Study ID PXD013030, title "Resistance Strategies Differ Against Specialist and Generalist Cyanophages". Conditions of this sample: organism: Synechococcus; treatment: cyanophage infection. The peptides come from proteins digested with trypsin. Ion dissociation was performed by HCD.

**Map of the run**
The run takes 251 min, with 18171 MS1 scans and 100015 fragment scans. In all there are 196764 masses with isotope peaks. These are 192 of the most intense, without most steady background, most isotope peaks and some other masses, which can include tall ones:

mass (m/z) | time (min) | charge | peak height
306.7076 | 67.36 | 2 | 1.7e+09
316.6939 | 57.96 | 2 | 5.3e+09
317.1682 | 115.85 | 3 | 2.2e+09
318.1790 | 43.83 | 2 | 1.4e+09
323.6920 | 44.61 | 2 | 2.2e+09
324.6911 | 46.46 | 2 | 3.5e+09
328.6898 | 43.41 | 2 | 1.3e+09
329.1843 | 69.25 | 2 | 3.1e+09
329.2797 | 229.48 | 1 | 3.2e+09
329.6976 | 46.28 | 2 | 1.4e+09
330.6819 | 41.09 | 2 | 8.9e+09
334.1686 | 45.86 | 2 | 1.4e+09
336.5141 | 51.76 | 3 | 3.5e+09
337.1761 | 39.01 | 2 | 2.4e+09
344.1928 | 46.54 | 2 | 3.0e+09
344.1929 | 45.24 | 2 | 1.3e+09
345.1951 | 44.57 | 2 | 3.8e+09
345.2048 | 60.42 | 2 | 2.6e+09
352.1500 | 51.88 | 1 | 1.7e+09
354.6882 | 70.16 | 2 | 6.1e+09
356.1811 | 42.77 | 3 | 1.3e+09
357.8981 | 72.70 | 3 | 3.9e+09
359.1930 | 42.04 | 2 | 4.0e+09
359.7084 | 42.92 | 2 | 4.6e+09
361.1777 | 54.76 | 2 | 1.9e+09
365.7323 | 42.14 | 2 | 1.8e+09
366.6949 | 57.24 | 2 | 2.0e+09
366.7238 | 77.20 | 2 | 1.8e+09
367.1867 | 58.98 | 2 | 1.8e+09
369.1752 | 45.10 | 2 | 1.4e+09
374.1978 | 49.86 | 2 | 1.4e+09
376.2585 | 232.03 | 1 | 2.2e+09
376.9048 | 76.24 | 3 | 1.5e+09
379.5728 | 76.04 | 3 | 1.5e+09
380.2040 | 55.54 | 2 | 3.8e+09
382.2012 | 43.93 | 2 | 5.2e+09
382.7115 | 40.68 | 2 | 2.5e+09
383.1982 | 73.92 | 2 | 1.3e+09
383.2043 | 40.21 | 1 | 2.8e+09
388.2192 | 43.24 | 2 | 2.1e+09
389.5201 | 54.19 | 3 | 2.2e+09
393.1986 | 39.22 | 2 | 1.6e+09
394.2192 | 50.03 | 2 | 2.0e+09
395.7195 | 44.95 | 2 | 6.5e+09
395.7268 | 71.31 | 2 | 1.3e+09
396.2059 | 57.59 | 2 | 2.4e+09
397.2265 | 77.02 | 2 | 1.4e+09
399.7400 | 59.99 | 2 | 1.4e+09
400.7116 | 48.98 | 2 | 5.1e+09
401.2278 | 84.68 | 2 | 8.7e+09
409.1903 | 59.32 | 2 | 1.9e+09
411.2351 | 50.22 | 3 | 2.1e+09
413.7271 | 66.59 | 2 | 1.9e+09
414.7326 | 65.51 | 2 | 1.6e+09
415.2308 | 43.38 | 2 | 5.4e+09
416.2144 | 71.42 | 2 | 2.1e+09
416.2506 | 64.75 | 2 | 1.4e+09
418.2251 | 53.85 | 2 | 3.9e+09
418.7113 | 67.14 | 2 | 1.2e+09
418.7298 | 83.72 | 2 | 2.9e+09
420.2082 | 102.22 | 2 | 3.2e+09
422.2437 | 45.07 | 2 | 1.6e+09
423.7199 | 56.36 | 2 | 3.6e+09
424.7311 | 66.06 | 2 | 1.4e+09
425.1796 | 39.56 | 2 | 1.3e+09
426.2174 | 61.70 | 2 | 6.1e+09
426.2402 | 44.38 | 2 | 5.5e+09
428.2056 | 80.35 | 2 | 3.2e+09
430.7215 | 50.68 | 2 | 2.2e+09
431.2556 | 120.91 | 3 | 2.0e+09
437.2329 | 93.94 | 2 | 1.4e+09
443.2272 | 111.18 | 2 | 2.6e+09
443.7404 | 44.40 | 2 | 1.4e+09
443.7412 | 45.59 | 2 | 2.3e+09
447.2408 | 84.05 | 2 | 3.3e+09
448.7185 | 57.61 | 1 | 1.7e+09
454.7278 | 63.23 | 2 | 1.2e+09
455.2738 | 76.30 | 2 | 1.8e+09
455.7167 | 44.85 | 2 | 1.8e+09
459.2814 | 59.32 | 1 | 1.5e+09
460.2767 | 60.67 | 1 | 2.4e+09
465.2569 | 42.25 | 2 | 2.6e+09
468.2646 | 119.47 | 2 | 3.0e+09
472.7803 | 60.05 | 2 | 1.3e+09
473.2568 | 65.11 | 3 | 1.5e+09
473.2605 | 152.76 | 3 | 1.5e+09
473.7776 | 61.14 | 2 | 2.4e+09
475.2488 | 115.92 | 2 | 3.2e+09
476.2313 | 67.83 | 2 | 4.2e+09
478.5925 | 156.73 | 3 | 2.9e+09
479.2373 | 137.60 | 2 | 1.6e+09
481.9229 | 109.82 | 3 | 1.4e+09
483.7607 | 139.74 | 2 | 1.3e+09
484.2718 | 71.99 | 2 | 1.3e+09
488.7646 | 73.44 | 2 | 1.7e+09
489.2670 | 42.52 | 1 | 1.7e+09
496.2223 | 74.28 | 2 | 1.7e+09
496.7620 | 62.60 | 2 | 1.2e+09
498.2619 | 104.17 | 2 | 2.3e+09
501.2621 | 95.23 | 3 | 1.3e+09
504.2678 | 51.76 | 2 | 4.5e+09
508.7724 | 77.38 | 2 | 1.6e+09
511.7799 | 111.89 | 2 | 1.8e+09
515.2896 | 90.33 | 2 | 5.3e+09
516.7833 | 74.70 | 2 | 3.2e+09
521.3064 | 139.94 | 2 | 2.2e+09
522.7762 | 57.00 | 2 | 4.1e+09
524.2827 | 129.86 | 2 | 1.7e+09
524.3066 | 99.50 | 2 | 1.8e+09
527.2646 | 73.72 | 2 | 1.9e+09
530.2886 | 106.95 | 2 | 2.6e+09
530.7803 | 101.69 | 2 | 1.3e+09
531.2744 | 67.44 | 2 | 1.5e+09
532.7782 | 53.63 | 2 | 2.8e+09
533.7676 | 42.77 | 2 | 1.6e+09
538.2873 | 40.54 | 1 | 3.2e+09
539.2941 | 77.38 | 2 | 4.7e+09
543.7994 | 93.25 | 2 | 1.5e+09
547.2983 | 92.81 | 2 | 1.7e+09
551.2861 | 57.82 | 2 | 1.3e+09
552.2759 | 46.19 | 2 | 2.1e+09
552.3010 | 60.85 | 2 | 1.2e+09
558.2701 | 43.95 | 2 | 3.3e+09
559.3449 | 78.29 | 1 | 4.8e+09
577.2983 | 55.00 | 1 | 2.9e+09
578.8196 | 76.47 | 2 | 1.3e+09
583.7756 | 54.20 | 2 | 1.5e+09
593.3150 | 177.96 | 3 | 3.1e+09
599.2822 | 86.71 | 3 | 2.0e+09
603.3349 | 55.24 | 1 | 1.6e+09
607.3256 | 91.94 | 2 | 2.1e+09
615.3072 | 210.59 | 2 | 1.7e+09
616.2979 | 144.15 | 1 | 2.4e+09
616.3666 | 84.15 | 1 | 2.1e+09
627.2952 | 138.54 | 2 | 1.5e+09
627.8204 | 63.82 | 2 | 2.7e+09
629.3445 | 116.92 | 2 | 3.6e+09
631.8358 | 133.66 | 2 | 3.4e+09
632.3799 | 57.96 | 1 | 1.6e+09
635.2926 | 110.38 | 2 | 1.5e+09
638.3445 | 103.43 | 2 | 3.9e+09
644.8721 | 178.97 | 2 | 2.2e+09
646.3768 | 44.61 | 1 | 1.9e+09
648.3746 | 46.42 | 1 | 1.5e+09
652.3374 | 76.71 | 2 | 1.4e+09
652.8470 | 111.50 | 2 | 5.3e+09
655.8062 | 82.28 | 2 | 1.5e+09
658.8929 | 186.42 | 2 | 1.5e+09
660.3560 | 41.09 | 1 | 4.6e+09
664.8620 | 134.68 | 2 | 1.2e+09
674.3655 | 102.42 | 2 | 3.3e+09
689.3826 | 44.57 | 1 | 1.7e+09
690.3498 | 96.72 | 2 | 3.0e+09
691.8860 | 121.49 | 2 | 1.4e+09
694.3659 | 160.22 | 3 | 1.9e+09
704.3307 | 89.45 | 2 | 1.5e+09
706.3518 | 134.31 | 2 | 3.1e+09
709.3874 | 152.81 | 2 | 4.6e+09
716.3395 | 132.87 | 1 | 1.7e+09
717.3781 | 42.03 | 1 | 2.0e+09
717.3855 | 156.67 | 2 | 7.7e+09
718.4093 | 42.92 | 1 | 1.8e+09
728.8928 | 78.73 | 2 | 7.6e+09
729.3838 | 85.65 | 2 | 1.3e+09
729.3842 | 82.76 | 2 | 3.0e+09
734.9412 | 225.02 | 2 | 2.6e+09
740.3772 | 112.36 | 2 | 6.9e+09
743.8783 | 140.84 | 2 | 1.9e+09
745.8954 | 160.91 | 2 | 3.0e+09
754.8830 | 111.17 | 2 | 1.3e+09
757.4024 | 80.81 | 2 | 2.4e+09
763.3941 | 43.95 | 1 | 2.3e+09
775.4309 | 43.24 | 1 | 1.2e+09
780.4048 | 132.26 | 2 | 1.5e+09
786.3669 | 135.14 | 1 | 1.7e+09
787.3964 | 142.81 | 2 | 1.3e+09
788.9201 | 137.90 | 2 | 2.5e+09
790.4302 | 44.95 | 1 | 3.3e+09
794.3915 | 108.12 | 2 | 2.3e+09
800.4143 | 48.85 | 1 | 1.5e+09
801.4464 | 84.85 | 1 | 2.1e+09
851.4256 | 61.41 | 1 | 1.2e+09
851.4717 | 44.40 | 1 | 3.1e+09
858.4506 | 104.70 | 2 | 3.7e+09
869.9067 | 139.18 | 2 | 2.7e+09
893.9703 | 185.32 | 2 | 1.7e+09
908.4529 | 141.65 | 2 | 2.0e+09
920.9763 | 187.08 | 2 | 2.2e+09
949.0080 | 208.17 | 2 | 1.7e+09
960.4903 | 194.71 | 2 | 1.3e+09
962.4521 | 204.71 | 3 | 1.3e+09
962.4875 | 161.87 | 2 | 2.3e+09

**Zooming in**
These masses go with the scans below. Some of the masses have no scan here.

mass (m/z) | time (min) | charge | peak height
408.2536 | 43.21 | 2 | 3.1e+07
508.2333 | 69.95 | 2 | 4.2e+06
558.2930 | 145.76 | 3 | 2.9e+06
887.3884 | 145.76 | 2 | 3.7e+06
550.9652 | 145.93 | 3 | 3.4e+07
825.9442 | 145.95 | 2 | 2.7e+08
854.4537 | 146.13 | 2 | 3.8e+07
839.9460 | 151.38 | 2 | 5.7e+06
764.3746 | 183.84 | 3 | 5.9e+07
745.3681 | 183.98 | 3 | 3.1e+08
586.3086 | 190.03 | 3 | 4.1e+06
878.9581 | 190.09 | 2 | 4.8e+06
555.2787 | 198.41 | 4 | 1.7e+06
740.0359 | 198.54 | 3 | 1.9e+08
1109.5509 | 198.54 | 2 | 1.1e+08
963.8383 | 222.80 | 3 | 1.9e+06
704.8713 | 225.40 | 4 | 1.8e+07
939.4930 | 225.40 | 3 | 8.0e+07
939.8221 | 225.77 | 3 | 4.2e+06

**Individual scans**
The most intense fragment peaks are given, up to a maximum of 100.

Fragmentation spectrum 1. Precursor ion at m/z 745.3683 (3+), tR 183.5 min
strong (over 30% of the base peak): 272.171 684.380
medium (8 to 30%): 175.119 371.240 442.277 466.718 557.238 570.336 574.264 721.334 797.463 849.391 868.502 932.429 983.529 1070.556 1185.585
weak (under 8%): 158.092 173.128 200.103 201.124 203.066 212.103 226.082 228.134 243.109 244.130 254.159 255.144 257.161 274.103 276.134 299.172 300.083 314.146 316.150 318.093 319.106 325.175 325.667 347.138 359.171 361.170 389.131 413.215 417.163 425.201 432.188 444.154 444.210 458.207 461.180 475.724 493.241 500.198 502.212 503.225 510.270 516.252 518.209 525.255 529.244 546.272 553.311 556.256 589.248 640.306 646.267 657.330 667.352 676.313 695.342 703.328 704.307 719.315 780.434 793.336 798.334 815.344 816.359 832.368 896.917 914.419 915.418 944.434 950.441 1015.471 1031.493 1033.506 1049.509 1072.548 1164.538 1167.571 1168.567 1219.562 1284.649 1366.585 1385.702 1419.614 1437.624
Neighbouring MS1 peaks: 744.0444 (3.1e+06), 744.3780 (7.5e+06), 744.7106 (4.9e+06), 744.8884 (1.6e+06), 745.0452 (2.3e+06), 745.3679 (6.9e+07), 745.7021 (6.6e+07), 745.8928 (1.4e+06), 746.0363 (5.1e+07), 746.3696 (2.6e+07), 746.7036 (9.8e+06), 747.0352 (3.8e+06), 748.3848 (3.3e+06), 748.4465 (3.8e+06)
Annotation:
m/z 175.119: y1 +R
m/z 272.171: y2 +P
m/z 371.240: y3 +V
m/z 442.277: y4 +A
m/z 570.336: y5 +Q
m/z 684.380: y6 +N
m/z 797.463: y7 +L
m/z 868.502: y8 +A
m/z 983.529: y9 +D
m/z 1070.556: y10 +S
m/z 1185.585: y11 +D
m/z 1284.649: y12 +V
m/z 1385.702: y13 +T
m/z 200.103: b3 +AAG
m/z 347.138: b4 +M(+15.99)
m/z 461.180: b5 +N
m/z 574.264: b6 +L
m/z 721.334: b7 +F
m/z 849.391: b8 +Q
m/z 950.441: b9 +T
m/z 1049.509: b10 +V
m/z 1164.538: b11 +D
m/z 1366.585: b13 +SD
m/z 1437.624: b14 +A
m/z 158.092: y1-NH3
m/z 254.159: y2-H2O
m/z 255.144: y2-NH3
m/z 553.311: y5-NH3
m/z 667.352: y6-NH3
m/z 780.434: y7-NH3
m/z 1167.571: y11-H2O
m/z 1168.567: y11-NH3
m/z 444.154: b5-NH3
m/z 510.270: b6-CH4SO
m/z 556.256: b6-H2O
m/z 557.238: b6-NH3
m/z 657.330: b7-CH4SO
m/z 703.328: b7-H2O
m/z 704.307: b7-NH3
m/z 832.368: b8-NH3
m/z 932.429: b9-H2O
m/z 1031.493: b10-H2O
m/z 1419.614: b14-H2O
m/z 546.272: a6
m/z 173.128: internal TV-CO
m/z 201.124: internal TV
m/z 203.066: internal DS
m/z 228.134: internal NL
m/z 243.109: internal NQ
m/z 274.103: internal SDA
m/z 276.134: internal FQ
m/z 299.172: internal ALN
m/z 300.083: internal DSD-H2O
m/z 314.146: internal NQA
m/z 316.150: internal TVD
m/z 318.093: internal DSD
m/z 319.106: internal GM(+15.99)N
m/z 389.131: internal DSDA
m/z 413.215: internal NQAV
m/z 417.163: internal VDSD
m/z 432.188: internal GM(+15.99)NL
m/z 444.210: internal QTVD
Proposed sequence: AAGM(+15.99)NLFQTVDSDALNQAVPR
ID confidence: confident, 99%

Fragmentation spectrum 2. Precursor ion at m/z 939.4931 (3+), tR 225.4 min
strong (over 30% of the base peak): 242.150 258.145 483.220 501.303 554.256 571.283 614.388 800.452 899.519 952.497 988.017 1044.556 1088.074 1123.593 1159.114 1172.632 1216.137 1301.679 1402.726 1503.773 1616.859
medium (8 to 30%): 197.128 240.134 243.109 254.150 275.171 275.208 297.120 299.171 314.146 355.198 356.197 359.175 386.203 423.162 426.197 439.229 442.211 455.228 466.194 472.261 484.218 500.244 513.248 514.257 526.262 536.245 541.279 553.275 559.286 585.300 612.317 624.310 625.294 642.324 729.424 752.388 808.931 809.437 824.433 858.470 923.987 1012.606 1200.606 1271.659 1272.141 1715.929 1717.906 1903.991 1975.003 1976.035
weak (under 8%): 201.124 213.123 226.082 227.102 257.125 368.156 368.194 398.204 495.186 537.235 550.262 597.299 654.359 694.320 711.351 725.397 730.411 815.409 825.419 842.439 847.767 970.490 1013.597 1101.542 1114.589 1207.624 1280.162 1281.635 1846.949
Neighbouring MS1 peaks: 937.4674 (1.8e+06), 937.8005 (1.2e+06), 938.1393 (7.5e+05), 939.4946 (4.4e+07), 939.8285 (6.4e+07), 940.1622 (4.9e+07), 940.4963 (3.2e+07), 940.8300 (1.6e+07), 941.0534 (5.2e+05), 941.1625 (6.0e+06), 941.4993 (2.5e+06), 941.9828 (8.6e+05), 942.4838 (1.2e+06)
Annotation:
m/z 275.208: y2 +KK
m/z 501.303: y4 +PE
m/z 614.388: y5 +L
m/z 800.452: y7 +AD
m/z 899.519: y8 +V
m/z 1012.606: y9 +I
m/z 1172.632: y10 +C(+57.02)
m/z 1301.679: y11 +E
m/z 1402.726: y12 +T
m/z 1503.773: y13 +T
m/z 752.388: y13^2
m/z 1616.859: y14 +L
m/z 808.931: y14^2
m/z 1715.929: y15 +V
m/z 858.470: y15^2
m/z 923.987: y16^2 +M
m/z 1903.991: y17 +G
m/z 952.497: y17^2
m/z 988.017: y18^2 +A
m/z 1044.556: y19^2 +I
m/z 1088.074: y20^2 +S
m/z 1123.593: y21^2 +A
m/z 1159.114: y22^2 +A
m/z 1216.137: y23^2 +N
m/z 1280.162: y24^2 +Q
m/z 258.145: b3 +SGL
m/z 386.203: b4 +Q
m/z 500.244: b5 +N
m/z 571.283: b6 +A
m/z 642.324: b7 +A
m/z 842.439: b9 +SI
m/z 970.490: b11 +AG
m/z 1101.542: b12 +M
m/z 1200.606: b13 +V
m/z 242.150: y4-H2O^2
m/z 1114.589: y21-H2O^2
m/z 1207.624: y23-NH3^2
m/z 1271.659: y24-NH3^2
m/z 240.134: b3-H2O
m/z 368.194: b4-H2O
m/z 483.220: b5-NH3
m/z 553.275: b6-H2O
m/z 554.256: b6-NH3
m/z 624.310: b7-H2O
m/z 625.294: b7-NH3
m/z 824.433: b9-H2O
m/z 201.124: internal SI
m/z 227.102: internal PE
m/z 243.109: internal QN
m/z 257.125: internal NAA
m/z 299.171: internal GLQ
m/z 314.146: internal QNA
m/z 355.198: internal PEK
m/z 359.175: internal AGMV
m/z 809.437: y14^2+i
Proposed sequence: SGLQNAASIAGMVLTTEC(+57.02)IVADLPEKK
ID confidence: confident, 99%

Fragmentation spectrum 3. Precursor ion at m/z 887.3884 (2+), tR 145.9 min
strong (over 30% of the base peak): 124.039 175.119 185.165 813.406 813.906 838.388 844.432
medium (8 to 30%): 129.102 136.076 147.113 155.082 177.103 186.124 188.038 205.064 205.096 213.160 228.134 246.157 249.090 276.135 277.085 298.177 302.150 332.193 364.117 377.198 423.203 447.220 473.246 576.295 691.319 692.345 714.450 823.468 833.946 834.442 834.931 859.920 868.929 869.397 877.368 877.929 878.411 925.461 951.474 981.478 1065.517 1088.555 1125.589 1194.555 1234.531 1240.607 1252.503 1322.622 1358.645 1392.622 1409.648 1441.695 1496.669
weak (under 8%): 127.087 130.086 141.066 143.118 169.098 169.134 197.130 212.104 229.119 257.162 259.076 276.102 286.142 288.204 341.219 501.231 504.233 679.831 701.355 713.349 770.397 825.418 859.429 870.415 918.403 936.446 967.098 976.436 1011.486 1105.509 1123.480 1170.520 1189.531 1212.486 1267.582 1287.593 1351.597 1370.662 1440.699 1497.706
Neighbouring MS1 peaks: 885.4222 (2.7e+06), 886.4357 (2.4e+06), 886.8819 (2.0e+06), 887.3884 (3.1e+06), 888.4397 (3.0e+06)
Annotation:
m/z 175.119: y1 +R
m/z 246.157: y2 +A
m/z 377.198: y3 +M
m/z 576.295: y5 +QA
m/z 691.319: y6 +D
m/z 838.388: y7 +F
m/z 951.474: y8 +L
m/z 1065.517: y9 +N
m/z 1194.555: y10 +E
m/z 1322.622: y11 +Q
m/z 1409.648: y12 +S
m/z 1496.669: y13 +S
m/z 277.085: b2 +M(+15.99)E
m/z 364.117: b3 +S
m/z 1392.622: y12-NH3
m/z 259.076: b2-H2O
m/z 249.090: a2
Proposed sequence: M(+15.99)ESSQENLFDQAMAR selected as M+1
ID confidence: confident, 99%

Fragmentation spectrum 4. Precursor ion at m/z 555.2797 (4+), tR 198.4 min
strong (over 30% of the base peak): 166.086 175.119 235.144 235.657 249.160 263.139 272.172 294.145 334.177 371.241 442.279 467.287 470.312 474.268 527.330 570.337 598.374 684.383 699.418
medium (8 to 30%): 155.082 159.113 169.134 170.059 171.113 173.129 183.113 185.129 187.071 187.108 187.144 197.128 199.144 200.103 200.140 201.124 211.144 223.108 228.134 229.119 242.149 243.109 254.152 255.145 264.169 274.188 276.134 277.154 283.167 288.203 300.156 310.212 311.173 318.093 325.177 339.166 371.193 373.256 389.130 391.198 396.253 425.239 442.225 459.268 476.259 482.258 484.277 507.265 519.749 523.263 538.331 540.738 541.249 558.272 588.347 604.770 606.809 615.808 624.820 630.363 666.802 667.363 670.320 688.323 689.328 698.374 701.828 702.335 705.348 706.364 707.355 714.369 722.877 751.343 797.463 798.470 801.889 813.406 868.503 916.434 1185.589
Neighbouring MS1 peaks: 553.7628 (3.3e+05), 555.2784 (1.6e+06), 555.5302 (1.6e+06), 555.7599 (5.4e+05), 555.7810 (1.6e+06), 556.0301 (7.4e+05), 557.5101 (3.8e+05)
Against scan 1, the neutral mass is about 15.99 Da lighter. Shared peaks include that scan's y2, y3, y4, y5, y6, y7, y8 and y11. Shifted by that mass: scan 1's b6 to 558.272.
Annotation:
m/z 175.119: y1 +R
m/z 272.172: y2 +P
m/z 371.241: y3 +V
m/z 442.279: y4 +A
m/z 570.337: y5 +Q
m/z 684.383: y6 +N
m/z 797.463: y7 +L
m/z 868.503: y8 +A
m/z 1185.589: y11 +DSD
m/z 200.103: b3 +AAG
m/z 558.272: b6 +MNL
m/z 255.145: y2-NH3
m/z 334.177: y6-NH3^2
m/z 541.249: b6-NH3
m/z 916.434: b9-H2O
m/z 300.156: internal DAL
m/z 318.093: internal DSD
m/z 389.130: internal DSDA
m/z 798.470: y7+i
Proposed sequence: AAGMNLFQTVDSDALNQAVPR
ID confidence: confident, 99%

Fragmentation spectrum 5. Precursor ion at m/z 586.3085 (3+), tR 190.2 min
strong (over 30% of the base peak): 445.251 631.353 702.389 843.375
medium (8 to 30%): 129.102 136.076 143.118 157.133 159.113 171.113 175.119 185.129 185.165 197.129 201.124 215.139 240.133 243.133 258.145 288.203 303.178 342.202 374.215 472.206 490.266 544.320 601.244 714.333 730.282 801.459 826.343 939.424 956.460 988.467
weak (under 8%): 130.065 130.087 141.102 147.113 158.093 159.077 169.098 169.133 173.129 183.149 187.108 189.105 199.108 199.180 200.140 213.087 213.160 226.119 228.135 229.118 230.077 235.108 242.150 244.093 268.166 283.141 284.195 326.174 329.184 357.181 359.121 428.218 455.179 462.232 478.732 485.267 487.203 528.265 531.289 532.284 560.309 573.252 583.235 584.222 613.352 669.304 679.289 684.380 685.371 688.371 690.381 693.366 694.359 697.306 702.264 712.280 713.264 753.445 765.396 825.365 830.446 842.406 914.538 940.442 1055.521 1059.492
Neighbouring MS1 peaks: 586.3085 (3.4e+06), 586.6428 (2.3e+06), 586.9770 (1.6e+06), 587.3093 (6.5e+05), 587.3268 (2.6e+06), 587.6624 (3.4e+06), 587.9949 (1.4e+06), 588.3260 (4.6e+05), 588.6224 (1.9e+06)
Annotation:
m/z 175.119: y1 +R
m/z 303.178: y2 +Q
m/z 374.215: y3 +A
m/z 445.251: y4 +A
m/z 544.320: y5 +V
m/z 631.353: y6 +S
m/z 702.389: y7 +A
m/z 801.459: y8 +V
m/z 914.538: y9 +L
m/z 243.133: b2 +IE
m/z 357.181: b3 +N
m/z 472.206: b4 +D
m/z 601.244: b5 +E
m/z 714.333: b6 +L
m/z 843.375: b7 +E
m/z 956.460: b8 +L
m/z 1055.521: b9 +V
m/z 158.093: y1-NH3
m/z 613.352: y6-H2O
m/z 684.380: y7-H2O
m/z 685.371: y7-NH3
m/z 455.179: b4-NH3
m/z 583.235: b5-H2O
m/z 584.222: b5-NH3
m/z 697.306: b6-NH3
m/z 825.365: b7-H2O
m/z 826.343: b7-NH3
m/z 939.424: b8-NH3
m/z 215.139: a2
m/z 329.184: a3
m/z 573.252: a5
m/z 143.118: internal VA-CO
m/z 159.077: internal AS
m/z 159.113: internal SV-CO
m/z 169.098: internal SV-H2O
m/z 171.113: internal VA
m/z 185.165: internal LV-CO
m/z 187.108: internal SV
m/z 213.160: internal LV
m/z 230.077: internal ND
m/z 240.133: internal VAS-H2O
m/z 242.150: internal VAA
m/z 244.093: internal EN
m/z 258.145: internal VAS
m/z 284.195: internal LVA
m/z 342.202: internal ELV
m/z 359.121: internal END
m/z 487.203: internal DELE
Proposed sequence: IENDELELVASVAAQR
ID confidence: confident, 99%

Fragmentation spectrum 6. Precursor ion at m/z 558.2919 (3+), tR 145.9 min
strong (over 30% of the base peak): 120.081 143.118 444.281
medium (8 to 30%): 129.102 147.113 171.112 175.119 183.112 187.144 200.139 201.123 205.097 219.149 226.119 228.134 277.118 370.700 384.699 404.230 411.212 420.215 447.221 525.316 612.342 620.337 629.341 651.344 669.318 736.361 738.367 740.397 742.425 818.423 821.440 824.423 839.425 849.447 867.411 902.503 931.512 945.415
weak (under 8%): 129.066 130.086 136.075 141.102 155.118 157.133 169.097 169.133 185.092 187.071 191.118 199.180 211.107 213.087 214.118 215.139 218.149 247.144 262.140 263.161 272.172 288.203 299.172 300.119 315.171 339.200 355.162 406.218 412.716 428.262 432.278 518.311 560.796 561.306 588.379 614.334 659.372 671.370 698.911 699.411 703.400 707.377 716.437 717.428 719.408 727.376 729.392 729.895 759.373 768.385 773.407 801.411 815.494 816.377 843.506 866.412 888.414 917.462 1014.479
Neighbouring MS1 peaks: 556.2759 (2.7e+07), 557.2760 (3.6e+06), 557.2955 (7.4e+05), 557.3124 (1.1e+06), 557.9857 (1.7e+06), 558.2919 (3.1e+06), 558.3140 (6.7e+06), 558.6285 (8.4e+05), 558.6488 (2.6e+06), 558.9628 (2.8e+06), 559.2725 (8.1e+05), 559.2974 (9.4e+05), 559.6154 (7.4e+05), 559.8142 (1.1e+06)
Annotation: nothing assigned
Proposed sequence: no confident match

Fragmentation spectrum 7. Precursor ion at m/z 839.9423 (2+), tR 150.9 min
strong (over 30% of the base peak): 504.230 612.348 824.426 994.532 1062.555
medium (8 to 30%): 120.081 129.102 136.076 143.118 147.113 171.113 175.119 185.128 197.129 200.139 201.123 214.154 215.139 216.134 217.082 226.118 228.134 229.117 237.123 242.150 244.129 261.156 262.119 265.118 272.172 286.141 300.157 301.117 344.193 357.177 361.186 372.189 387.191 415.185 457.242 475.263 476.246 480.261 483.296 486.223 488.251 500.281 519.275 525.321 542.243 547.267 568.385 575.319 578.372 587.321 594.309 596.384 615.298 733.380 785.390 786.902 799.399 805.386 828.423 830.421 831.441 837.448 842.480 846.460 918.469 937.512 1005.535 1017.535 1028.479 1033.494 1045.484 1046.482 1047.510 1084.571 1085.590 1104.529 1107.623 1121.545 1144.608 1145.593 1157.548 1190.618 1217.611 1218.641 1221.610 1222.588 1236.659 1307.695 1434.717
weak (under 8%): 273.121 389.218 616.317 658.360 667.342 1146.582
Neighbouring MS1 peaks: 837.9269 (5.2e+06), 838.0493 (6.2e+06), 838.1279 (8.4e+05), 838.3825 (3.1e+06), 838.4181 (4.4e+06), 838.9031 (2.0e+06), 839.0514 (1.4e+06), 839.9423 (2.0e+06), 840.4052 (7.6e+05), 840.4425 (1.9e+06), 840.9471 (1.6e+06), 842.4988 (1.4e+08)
Annotation:
m/z 175.119: y1 +R
m/z 272.172: y2 +P
m/z 525.321: y5 +PGV
m/z 612.348: y6 +S
m/z 824.426: y8 +PD
m/z 937.512: y9 +L
m/z 994.532: y10 +G
m/z 1107.623: y11 +L
m/z 1236.659: y12 +T(+27.99)
m/z 1307.695: y13 +A
m/z 273.121: b4
m/z 372.189: b5 +V
m/z 1218.641: y12-H2O
m/z 667.342: b8-H2O
m/z 837.448: b10-H2O
m/z 344.193: a5
m/z 226.118: internal SGV-H2O
m/z 228.134: internal GVA
m/z 244.129: internal SGV
m/z 300.157: internal VAT(+27.99)
m/z 357.177: internal GVAT(+27.99)
Proposed sequence: AGSGVAT(+27.99)LGLPDSPGVPR
ID confidence: fairly confident, 90%

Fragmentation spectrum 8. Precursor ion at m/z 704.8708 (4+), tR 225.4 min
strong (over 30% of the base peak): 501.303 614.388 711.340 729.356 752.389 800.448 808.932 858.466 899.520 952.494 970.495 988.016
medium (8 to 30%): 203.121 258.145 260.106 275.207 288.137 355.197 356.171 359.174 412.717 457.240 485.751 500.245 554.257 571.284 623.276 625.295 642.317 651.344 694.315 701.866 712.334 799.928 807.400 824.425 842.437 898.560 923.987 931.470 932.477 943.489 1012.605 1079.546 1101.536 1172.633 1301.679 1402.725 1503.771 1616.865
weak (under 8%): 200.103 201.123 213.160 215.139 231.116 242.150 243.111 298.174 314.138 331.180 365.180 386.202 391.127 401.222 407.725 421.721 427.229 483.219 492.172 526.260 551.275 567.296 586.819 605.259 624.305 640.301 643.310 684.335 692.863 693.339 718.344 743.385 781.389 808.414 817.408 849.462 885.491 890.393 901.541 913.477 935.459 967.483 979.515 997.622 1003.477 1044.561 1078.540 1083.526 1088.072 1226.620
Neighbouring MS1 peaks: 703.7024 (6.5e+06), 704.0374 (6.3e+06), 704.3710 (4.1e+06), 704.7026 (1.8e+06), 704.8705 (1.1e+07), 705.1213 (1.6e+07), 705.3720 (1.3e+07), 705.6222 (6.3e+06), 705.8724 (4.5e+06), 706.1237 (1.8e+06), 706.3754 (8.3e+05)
Same neutral mass as scan 2, in a different charge state and at about the same time. The peaks in common include scan 2's y14, y14^2, y15^2, y16^2, y17^2, y18^2, y19^2 and y20^2.
Annotation:
m/z 275.207: y2 +KK
m/z 501.303: y4 +PE
m/z 614.388: y5 +L
m/z 800.448: y7 +AD
m/z 899.520: y8 +V
m/z 1012.605: y9 +I
m/z 1172.633: y10 +C(+57.02)
m/z 586.819: y10^2
m/z 1301.679: y11 +E
m/z 651.344: y11^2
m/z 1402.725: y12 +T
m/z 701.866: y12^2
m/z 1503.771: y13 +T
m/z 752.389: y13^2
m/z 1616.865: y14 +L
m/z 808.932: y14^2
m/z 858.466: y15^2 +V
m/z 923.987: y16^2 +M
m/z 952.494: y17^2 +G
m/z 988.016: y18^2 +A
m/z 1044.561: y19^2 +I
m/z 1088.072: y20^2 +S
m/z 258.145: b3 +SGL
m/z 386.202: b4 +Q
m/z 500.245: b5 +N
m/z 571.284: b6 +A
m/z 642.317: b7 +A
m/z 729.356: b8 +S
m/z 842.437: b9 +I
m/z 913.477: b10 +A
m/z 970.495: b11 +G
m/z 1101.536: b12 +M
m/z 242.150: y4-H2O^2
m/z 692.863: y12-H2O^2
m/z 743.385: y13-H2O^2
m/z 799.928: y14-H2O^2
m/z 849.462: y15-H2O^2
m/z 943.489: y17-H2O^2
m/z 483.219: b5-NH3
m/z 554.257: b6-NH3
m/z 624.305: b7-H2O
m/z 625.295: b7-NH3
m/z 711.340: b8-H2O
m/z 824.425: b9-H2O
m/z 1083.526: b12-H2O
m/z 201.123: internal SI
m/z 203.121: internal MV-CO
m/z 213.160: internal VL
m/z 215.139: internal LT
m/z 231.116: internal MV
m/z 260.106: internal AGM
m/z 288.137: internal GMV
m/z 355.197: internal PEK
m/z 359.174: internal AGMV
m/z 391.127: internal TEC(+57.02)
m/z 401.222: internal GMVL
m/z 427.229: internal LQNA
m/z 492.172: internal TTEC(+57.02)
Proposed sequence: SGLQNAASIAGMVLTTEC(+57.02)IVADLPEKK
ID confidence: confident, 99%

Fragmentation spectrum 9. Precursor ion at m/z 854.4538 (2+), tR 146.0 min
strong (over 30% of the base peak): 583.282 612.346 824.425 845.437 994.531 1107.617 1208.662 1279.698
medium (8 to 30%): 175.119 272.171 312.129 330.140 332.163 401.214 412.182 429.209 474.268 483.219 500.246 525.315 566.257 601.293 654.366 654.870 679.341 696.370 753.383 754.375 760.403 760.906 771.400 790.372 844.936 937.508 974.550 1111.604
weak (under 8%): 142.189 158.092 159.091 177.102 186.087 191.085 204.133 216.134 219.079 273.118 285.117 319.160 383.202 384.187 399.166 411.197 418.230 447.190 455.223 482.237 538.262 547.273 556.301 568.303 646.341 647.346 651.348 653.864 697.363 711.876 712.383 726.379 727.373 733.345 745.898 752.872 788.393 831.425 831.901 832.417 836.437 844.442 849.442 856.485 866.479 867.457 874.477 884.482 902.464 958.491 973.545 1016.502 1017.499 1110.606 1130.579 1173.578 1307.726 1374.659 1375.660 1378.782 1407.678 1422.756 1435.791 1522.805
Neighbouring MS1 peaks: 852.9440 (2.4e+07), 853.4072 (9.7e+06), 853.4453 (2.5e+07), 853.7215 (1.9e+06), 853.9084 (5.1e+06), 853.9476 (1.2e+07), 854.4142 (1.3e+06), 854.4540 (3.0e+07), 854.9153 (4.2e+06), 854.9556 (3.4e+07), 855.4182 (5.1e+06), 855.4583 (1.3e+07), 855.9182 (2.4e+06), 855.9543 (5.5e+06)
Annotation: nothing assigned
Proposed sequence: not identified

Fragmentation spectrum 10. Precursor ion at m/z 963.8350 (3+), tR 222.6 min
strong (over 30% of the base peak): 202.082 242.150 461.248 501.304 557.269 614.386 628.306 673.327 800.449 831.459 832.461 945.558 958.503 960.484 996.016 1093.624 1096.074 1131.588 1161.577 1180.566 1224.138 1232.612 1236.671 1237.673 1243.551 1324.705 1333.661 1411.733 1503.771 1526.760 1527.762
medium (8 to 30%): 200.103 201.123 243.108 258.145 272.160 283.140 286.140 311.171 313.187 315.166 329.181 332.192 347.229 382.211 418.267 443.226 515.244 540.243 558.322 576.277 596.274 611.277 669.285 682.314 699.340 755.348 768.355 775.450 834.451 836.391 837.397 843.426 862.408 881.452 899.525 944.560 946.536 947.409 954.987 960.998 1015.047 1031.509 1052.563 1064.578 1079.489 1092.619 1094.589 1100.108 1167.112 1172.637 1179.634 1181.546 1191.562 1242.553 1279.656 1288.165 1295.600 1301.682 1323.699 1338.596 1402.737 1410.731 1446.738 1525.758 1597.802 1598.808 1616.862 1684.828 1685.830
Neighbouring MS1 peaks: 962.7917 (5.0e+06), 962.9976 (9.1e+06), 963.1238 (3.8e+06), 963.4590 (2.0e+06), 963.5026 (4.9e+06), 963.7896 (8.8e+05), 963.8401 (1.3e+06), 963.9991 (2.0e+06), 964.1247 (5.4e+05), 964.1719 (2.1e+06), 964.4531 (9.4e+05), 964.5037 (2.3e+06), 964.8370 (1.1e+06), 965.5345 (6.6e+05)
Annotation: nothing assigned
Proposed sequence: none found

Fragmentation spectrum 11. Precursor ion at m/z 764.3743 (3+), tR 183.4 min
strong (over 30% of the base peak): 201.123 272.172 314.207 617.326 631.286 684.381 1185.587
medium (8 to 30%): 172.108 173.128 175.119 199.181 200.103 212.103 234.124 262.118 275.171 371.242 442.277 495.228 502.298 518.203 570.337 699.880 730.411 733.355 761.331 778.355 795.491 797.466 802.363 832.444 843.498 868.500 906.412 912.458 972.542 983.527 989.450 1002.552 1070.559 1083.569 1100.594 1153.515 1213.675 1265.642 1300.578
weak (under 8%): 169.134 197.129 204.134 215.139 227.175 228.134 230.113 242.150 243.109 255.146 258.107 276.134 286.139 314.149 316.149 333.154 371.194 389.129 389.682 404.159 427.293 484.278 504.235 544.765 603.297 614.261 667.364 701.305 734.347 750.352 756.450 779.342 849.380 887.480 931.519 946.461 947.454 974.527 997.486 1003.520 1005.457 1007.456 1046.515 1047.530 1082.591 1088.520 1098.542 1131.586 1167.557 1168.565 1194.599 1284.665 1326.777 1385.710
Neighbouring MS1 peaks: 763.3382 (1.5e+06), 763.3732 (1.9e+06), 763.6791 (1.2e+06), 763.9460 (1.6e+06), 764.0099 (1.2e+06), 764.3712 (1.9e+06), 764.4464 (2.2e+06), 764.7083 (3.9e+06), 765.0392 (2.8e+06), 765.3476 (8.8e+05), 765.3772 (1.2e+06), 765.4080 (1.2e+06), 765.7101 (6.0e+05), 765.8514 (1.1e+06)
Annotation:
m/z 175.119: y1 +R
m/z 272.172: y2 +P
m/z 371.242: y3 +V
m/z 442.277: y4 +A
m/z 570.337: y5 +Q
m/z 684.381: y6 +N
m/z 797.466: y7 +L
m/z 868.500: y8 +A
m/z 983.527: y9 +D
m/z 1070.559: y10 +S
m/z 1185.587: y11 +D
m/z 1284.665: y12 +V
m/z 1385.710: y13 +T
m/z 1046.515: y19^2
m/z 200.103: b2 +(+57.02)-AA
m/z 404.159: b4 +GM(+15.99)
m/z 518.203: b5 +N
m/z 631.286: b6 +L
m/z 778.355: b7 +F
m/z 906.412: b8 +Q
m/z 1007.456: b9 +T
m/z 255.146: y2-NH3
m/z 1168.565: y11-NH3
m/z 614.261: b6-NH3
m/z 761.331: b7-NH3
m/z 989.450: b9-H2O
m/z 1088.520: b10-H2O
m/z 172.108: a2
m/z 169.134: internal VP-CO
m/z 173.128: internal TV-CO
m/z 197.129: internal VP
m/z 201.123: internal TV
m/z 212.103: internal QT-H2O
m/z 228.134: internal NL
m/z 230.113: internal QT
m/z 243.109: internal NQ
m/z 276.134: internal FQ
m/z 314.149: internal NQA
m/z 316.149: internal TVD
m/z 389.129: internal DSDA
Proposed sequence: (+57.02)-AAGM(+15.99)NLFQTVDSDALNQAVPR
ID confidence: tentative, 40%
Could also be: something else, tentative, 60%

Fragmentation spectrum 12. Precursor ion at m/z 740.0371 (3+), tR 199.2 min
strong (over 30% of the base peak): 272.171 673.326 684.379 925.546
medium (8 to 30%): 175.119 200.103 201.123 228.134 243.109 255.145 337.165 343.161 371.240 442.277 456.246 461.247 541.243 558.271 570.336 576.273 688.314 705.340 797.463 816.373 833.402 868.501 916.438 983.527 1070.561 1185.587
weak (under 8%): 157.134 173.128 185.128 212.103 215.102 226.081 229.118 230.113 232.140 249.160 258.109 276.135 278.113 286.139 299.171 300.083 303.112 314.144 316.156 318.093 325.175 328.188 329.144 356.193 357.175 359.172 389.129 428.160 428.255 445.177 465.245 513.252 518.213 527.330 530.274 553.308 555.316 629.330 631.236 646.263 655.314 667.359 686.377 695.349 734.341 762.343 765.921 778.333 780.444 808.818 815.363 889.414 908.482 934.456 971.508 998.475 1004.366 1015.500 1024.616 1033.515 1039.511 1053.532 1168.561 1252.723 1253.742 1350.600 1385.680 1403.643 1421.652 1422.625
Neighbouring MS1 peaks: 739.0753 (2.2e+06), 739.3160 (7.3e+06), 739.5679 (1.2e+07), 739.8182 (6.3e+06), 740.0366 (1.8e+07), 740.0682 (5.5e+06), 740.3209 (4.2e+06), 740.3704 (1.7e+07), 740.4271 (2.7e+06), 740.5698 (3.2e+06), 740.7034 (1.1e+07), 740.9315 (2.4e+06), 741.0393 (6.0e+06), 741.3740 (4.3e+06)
The same neutral mass as scan 4, in a different charge state. The peaks in common include scan 4's y2, y3, y4, y5, y6, y7, y8 and y11.
Annotation:
m/z 175.119: y1 +R
m/z 272.171: y2 +P
m/z 371.240: y3 +V
m/z 442.277: y4 +A
m/z 570.336: y5 +Q
m/z 684.379: y6 +N
m/z 797.463: y7 +L
m/z 868.501: y8 +A
m/z 983.527: y9 +D
m/z 1070.561: y10 +S
m/z 1185.587: y11 +D
m/z 200.103: b3 +AAG
m/z 558.271: b6 +MNL
m/z 705.340: b7 +F
m/z 833.402: b8 +Q
m/z 1033.515: b10 +TV
m/z 1350.600: b13 +DSD
m/z 255.145: y2-NH3
m/z 553.308: y5-NH3
m/z 667.359: y6-NH3
m/z 780.444: y7-NH3
m/z 1053.532: y10-NH3
m/z 1168.561: y11-NH3
m/z 428.160: b5-NH3
m/z 541.243: b6-NH3
m/z 688.314: b7-NH3
m/z 816.373: b8-NH3
m/z 916.438: b9-H2O
m/z 1015.500: b10-H2O
m/z 530.274: a6
m/z 157.134: internal AL-CO
m/z 173.128: internal TV-CO
m/z 185.128: internal AL
m/z 201.123: internal TV
m/z 212.103: internal QT-H2O
m/z 215.102: internal VD
m/z 228.134: internal NL
m/z 230.113: internal QT
m/z 243.109: internal NQ
m/z 276.135: internal FQ
m/z 299.171: internal ALN
m/z 300.083: internal DSD-H2O
m/z 303.112: internal GMN
m/z 314.144: internal NQA
m/z 318.093: internal DSD
m/z 356.193: internal LNQ
m/z 359.172: internal MNL
m/z 389.129: internal DSDA
Proposed sequence: AAGMNLFQTVDSDALNQAVPR
ID confidence: confident, 99%

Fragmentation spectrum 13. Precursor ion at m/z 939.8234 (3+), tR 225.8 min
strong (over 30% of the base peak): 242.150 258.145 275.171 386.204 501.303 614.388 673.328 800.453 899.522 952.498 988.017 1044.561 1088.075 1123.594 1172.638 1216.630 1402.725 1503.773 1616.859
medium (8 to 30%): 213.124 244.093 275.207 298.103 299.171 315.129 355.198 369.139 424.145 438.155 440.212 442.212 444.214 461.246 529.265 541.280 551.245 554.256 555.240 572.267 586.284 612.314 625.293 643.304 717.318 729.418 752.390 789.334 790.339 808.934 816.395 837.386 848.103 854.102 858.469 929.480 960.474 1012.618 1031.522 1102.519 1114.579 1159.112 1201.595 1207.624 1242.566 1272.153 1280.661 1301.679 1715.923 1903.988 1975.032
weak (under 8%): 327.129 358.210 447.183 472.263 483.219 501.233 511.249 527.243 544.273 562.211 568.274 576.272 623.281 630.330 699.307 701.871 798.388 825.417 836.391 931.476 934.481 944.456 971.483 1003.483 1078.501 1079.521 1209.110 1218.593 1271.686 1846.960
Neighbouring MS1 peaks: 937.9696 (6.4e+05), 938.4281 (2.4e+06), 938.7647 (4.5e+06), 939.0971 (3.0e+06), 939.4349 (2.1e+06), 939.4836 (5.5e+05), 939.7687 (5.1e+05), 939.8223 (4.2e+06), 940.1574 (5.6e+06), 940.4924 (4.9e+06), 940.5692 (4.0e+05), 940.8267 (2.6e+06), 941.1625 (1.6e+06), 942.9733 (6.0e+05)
Against scan 2, the neutral mass is about 0.99 Da heavier. The peaks in common include scan 2's y15^2, y17, y17^2, y18^2, y19^2, y20^2, y21^2 and y22^2. Moved by the same mass: scan 2's b5 to 501.233, b6 to 572.267, b7 to 643.304, b11 to 971.483, b12 to 1102.519.
Annotation:
m/z 275.207: y2 +KK
m/z 501.303: y4 +PE
m/z 614.388: y5 +L
m/z 729.418: y6 +D
m/z 800.453: y7 +A
m/z 899.522: y8 +V
m/z 1012.618: y9 +I
m/z 1172.638: y10 +C(+57.02)
m/z 1301.679: y11 +E
m/z 1402.725: y12 +T
m/z 701.871: y12^2
m/z 1503.773: y13 +T
m/z 752.390: y13^2
m/z 1616.859: y14 +L
m/z 808.934: y14^2
m/z 1715.923: y15 +V
m/z 858.469: y15^2
m/z 1846.960: y16 +M
m/z 1903.988: y17 +G
m/z 952.498: y17^2
m/z 1975.032: y18 +A
m/z 988.017: y18^2
m/z 1044.561: y19^2 +I
m/z 1088.075: y20^2 +S
m/z 1123.594: y21^2 +A
m/z 1159.112: y22^2 +A
m/z 1216.630: y23^2 +N(+0.98)
m/z 1280.661: y24^2 +Q
m/z 854.102: y24^3
m/z 258.145: b3 +SGL
m/z 386.204: b4 +Q
m/z 501.233: b5 +N(+0.98)
m/z 572.267: b6 +A
m/z 643.304: b7 +A
m/z 971.483: b11
m/z 1102.519: b12 +M
m/z 1201.595: b13 +V
m/z 242.150: y4-H2O^2
m/z 1114.579: y21-H2O^2
m/z 1207.624: y23-H2O^2
m/z 1272.153: y24-NH3^2
m/z 483.219: b5-H2O
m/z 554.256: b6-H2O
m/z 555.240: b6-NH3
m/z 625.293: b7-H2O
m/z 825.417: b9-H2O
m/z 358.210: a4
m/z 544.273: a6
m/z 244.093: internal QN(+0.98)
m/z 299.171: internal GLQ
m/z 315.129: internal QN(+0.98)A
m/z 355.198: internal PEK
Proposed sequence: SGLQN(+0.98)AASIAGMVLTTEC(+57.02)IVADLPEKK
ID confidence: fairly confident, 90%

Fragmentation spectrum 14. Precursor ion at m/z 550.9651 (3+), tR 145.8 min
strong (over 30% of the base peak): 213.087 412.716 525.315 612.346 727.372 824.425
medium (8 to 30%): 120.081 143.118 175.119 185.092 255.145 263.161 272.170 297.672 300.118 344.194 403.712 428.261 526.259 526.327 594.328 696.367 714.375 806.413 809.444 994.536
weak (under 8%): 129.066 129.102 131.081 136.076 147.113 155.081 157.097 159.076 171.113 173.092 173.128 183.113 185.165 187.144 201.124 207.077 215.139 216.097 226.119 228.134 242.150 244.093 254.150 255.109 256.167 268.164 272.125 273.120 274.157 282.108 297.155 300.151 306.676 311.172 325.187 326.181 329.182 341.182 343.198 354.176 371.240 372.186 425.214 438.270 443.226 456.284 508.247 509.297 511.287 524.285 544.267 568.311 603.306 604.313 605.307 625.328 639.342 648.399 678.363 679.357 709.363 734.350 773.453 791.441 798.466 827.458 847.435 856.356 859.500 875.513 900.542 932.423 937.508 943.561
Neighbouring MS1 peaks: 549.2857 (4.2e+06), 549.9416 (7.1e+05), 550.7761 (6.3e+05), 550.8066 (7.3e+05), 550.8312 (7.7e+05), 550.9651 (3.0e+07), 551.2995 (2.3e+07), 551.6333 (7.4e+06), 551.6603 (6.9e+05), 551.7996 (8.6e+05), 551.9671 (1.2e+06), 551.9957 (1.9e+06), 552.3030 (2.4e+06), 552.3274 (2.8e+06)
Relative to scan 7, this peptide measures about 28.00 Da lighter. Recurring here: that scan's b5, y1, y2, y5, y6, y8, y9 and y10.
Annotation:
m/z 175.119: y1 +R
m/z 272.170: y2 +P
m/z 371.240: y3 +V
m/z 428.261: y4 +G
m/z 525.315: y5 +P
m/z 263.161: y5^2
m/z 612.346: y6 +S
m/z 306.676: y6^2
m/z 727.372: y7 +D
m/z 824.425: y8 +P
m/z 412.716: y8^2
m/z 937.508: y9 +L
m/z 994.536: y10 +G
m/z 129.066: b2 +AG
m/z 216.097: b3 +S
m/z 273.120: b4 +G
m/z 372.186: b5 +V
m/z 443.226: b6 +A
m/z 544.267: b7 +T
m/z 714.375: b9 +LG
m/z 827.458: b10 +L
m/z 255.145: y2-NH3
m/z 297.672: y6-H2O^2
m/z 709.363: y7-H2O
m/z 806.413: y8-H2O
m/z 403.712: y8-H2O^2
m/z 255.109: b4-H2O
m/z 354.176: b5-H2O
m/z 425.214: b6-H2O
m/z 526.259: b7-H2O
m/z 639.342: b8-H2O
m/z 696.367: b9-H2O
m/z 809.444: b10-H2O
m/z 344.194: a5
m/z 129.102: internal GV-CO
m/z 143.118: internal VA-CO
m/z 155.081: internal PG
m/z 157.097: internal GV
m/z 171.113: internal VA
m/z 173.092: internal AT
m/z 185.092: internal SP
m/z 187.144: internal TL-CO
m/z 213.087: internal PD
m/z 215.139: internal TL
m/z 228.134: internal GVA
m/z 254.150: internal PGV
m/z 268.164: internal GLP
m/z 282.108: internal PDS-H2O
m/z 300.118: internal PDS
m/z 329.182: internal GVAT
m/z 341.182: internal SPGV
m/z 343.198: internal ATLG
Proposed sequence: AGSGVATLGLPDSPGVPR
ID confidence: confident, 99%

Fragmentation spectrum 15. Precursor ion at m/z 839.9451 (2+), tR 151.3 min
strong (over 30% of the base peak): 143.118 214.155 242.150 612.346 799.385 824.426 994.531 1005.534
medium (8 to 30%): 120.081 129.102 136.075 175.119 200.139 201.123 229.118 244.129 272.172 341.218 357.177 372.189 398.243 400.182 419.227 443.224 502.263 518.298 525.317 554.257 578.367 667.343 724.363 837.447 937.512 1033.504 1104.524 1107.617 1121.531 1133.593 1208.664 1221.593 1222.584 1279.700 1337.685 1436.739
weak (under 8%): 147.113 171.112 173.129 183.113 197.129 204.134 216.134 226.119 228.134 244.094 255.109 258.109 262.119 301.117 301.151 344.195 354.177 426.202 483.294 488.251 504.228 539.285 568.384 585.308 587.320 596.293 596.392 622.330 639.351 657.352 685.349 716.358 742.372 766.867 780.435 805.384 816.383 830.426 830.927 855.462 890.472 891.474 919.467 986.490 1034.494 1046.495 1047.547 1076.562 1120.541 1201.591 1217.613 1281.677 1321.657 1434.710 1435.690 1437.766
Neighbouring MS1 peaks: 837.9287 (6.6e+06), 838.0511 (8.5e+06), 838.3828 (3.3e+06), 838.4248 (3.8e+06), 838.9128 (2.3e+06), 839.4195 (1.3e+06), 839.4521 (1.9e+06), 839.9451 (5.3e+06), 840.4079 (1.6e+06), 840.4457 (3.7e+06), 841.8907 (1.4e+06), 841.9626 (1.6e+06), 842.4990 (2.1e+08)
The same precursor as scan 7 and at about the same time. A modification may sit on another residue here, which would move the fragments between the two sites. The peaks in common include scan 7's y1, y2, y5, y6, y8, y9, y10 and y11.
Annotation:
m/z 175.119: y1 +R
m/z 272.172: y2 +P
m/z 525.317: y5 +PGV
m/z 612.346: y6 +S
m/z 824.426: y8 +PD
m/z 937.512: y9 +L
m/z 994.531: y10 +G
m/z 1107.617: y11 +L
m/z 1208.664: y12 +T
m/z 1279.700: y13 +A
m/z 244.094: b3 +AGS(+27.99)
m/z 301.117: b4 +G
m/z 400.182: b5 +V
m/z 685.349: b8 +ATL
m/z 742.372: b9 +G
m/z 855.462: b10 +L
m/z 554.257: b7-H2O
m/z 667.343: b8-H2O
m/z 724.363: b9-H2O
m/z 837.447: b10-H2O
m/z 372.189: a5
m/z 657.352: a8
m/z 228.134: internal GVA
Proposed sequence: AGS(+27.99)GVATLGLPDSPGVPR
ID confidence: fairly confident, 85%
Could also be: something else, doubtful, 15%

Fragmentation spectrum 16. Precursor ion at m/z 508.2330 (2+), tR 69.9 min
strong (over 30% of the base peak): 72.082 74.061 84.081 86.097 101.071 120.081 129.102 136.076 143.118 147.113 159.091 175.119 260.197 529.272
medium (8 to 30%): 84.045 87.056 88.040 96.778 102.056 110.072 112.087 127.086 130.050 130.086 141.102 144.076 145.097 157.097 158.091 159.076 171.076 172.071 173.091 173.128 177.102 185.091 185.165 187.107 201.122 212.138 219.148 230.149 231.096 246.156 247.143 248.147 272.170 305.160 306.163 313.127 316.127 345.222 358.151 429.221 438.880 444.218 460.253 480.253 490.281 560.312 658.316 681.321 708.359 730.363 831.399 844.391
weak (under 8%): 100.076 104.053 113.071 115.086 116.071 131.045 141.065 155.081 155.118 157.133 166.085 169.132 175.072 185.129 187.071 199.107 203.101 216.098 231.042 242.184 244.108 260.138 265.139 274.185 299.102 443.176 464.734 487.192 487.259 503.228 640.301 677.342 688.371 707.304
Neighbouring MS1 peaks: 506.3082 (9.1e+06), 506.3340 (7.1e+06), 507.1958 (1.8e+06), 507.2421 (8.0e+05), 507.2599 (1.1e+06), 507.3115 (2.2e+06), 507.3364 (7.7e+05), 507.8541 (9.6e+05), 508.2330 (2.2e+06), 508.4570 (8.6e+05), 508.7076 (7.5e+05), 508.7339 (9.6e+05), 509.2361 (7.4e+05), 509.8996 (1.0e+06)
Annotation:
m/z 175.119: y1 +R
m/z 246.156: y2 +A
m/z 529.272: y5 +PGE
m/z 265.139: y5^2
m/z 658.316: y6 +E
m/z 844.391: y7 +W
m/z 172.071: b2 +(+57.02)-GG
m/z 358.151: b3 +W
m/z 487.192: b4 +E
m/z 158.091: y1-NH3
m/z 640.301: y6-H2O
m/z 87.056: a1
m/z 144.076: a2
m/z 84.045: imm(E-H2O)
m/z 102.056: imm(E)
m/z 112.087: imm(R-NH3)
m/z 159.091: imm(W)
Proposed sequence: (+57.02)-GGWEPGEAR
ID confidence: tentative, 60%
Could also be: something else, tentative, 40%

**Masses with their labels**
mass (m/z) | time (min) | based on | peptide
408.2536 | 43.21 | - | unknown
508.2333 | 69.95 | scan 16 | (+57.02)-GGWEPGEAR (uncertain)
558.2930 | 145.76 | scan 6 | unknown
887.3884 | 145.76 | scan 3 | M(+15.99)ESSQENLFDQAMAR selected as M+1
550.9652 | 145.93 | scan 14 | AGSGVATLGLPDSPGVPR
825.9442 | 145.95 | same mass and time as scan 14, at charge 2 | AGSGVATLGLPDSPGVPR
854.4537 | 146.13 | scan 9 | unknown
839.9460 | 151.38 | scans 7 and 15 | AGSGVAT(+27.99)LGLPDSPGVPR
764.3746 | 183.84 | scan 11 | (+57.02)-AAGM(+15.99)NLFQTVDSDALNQAVPR (only a guess)
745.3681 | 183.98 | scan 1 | AAGM(+15.99)NLFQTVDSDALNQAVPR
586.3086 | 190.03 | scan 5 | IENDELELVASVAAQR
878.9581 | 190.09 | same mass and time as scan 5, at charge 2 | IENDELELVASVAAQR
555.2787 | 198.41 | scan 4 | AAGMNLFQTVDSDALNQAVPR
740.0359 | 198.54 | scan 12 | AAGMNLFQTVDSDALNQAVPR
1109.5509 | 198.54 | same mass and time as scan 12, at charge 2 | AAGMNLFQTVDSDALNQAVPR
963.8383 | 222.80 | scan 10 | unknown
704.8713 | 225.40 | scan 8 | SGLQNAASIAGMVLTTEC(+57.02)IVADLPEKK
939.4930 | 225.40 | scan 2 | SGLQNAASIAGMVLTTEC(+57.02)IVADLPEKK
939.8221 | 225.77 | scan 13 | SGLQN(+0.98)AASIAGMVLTTEC(+57.02)IVADLPEKK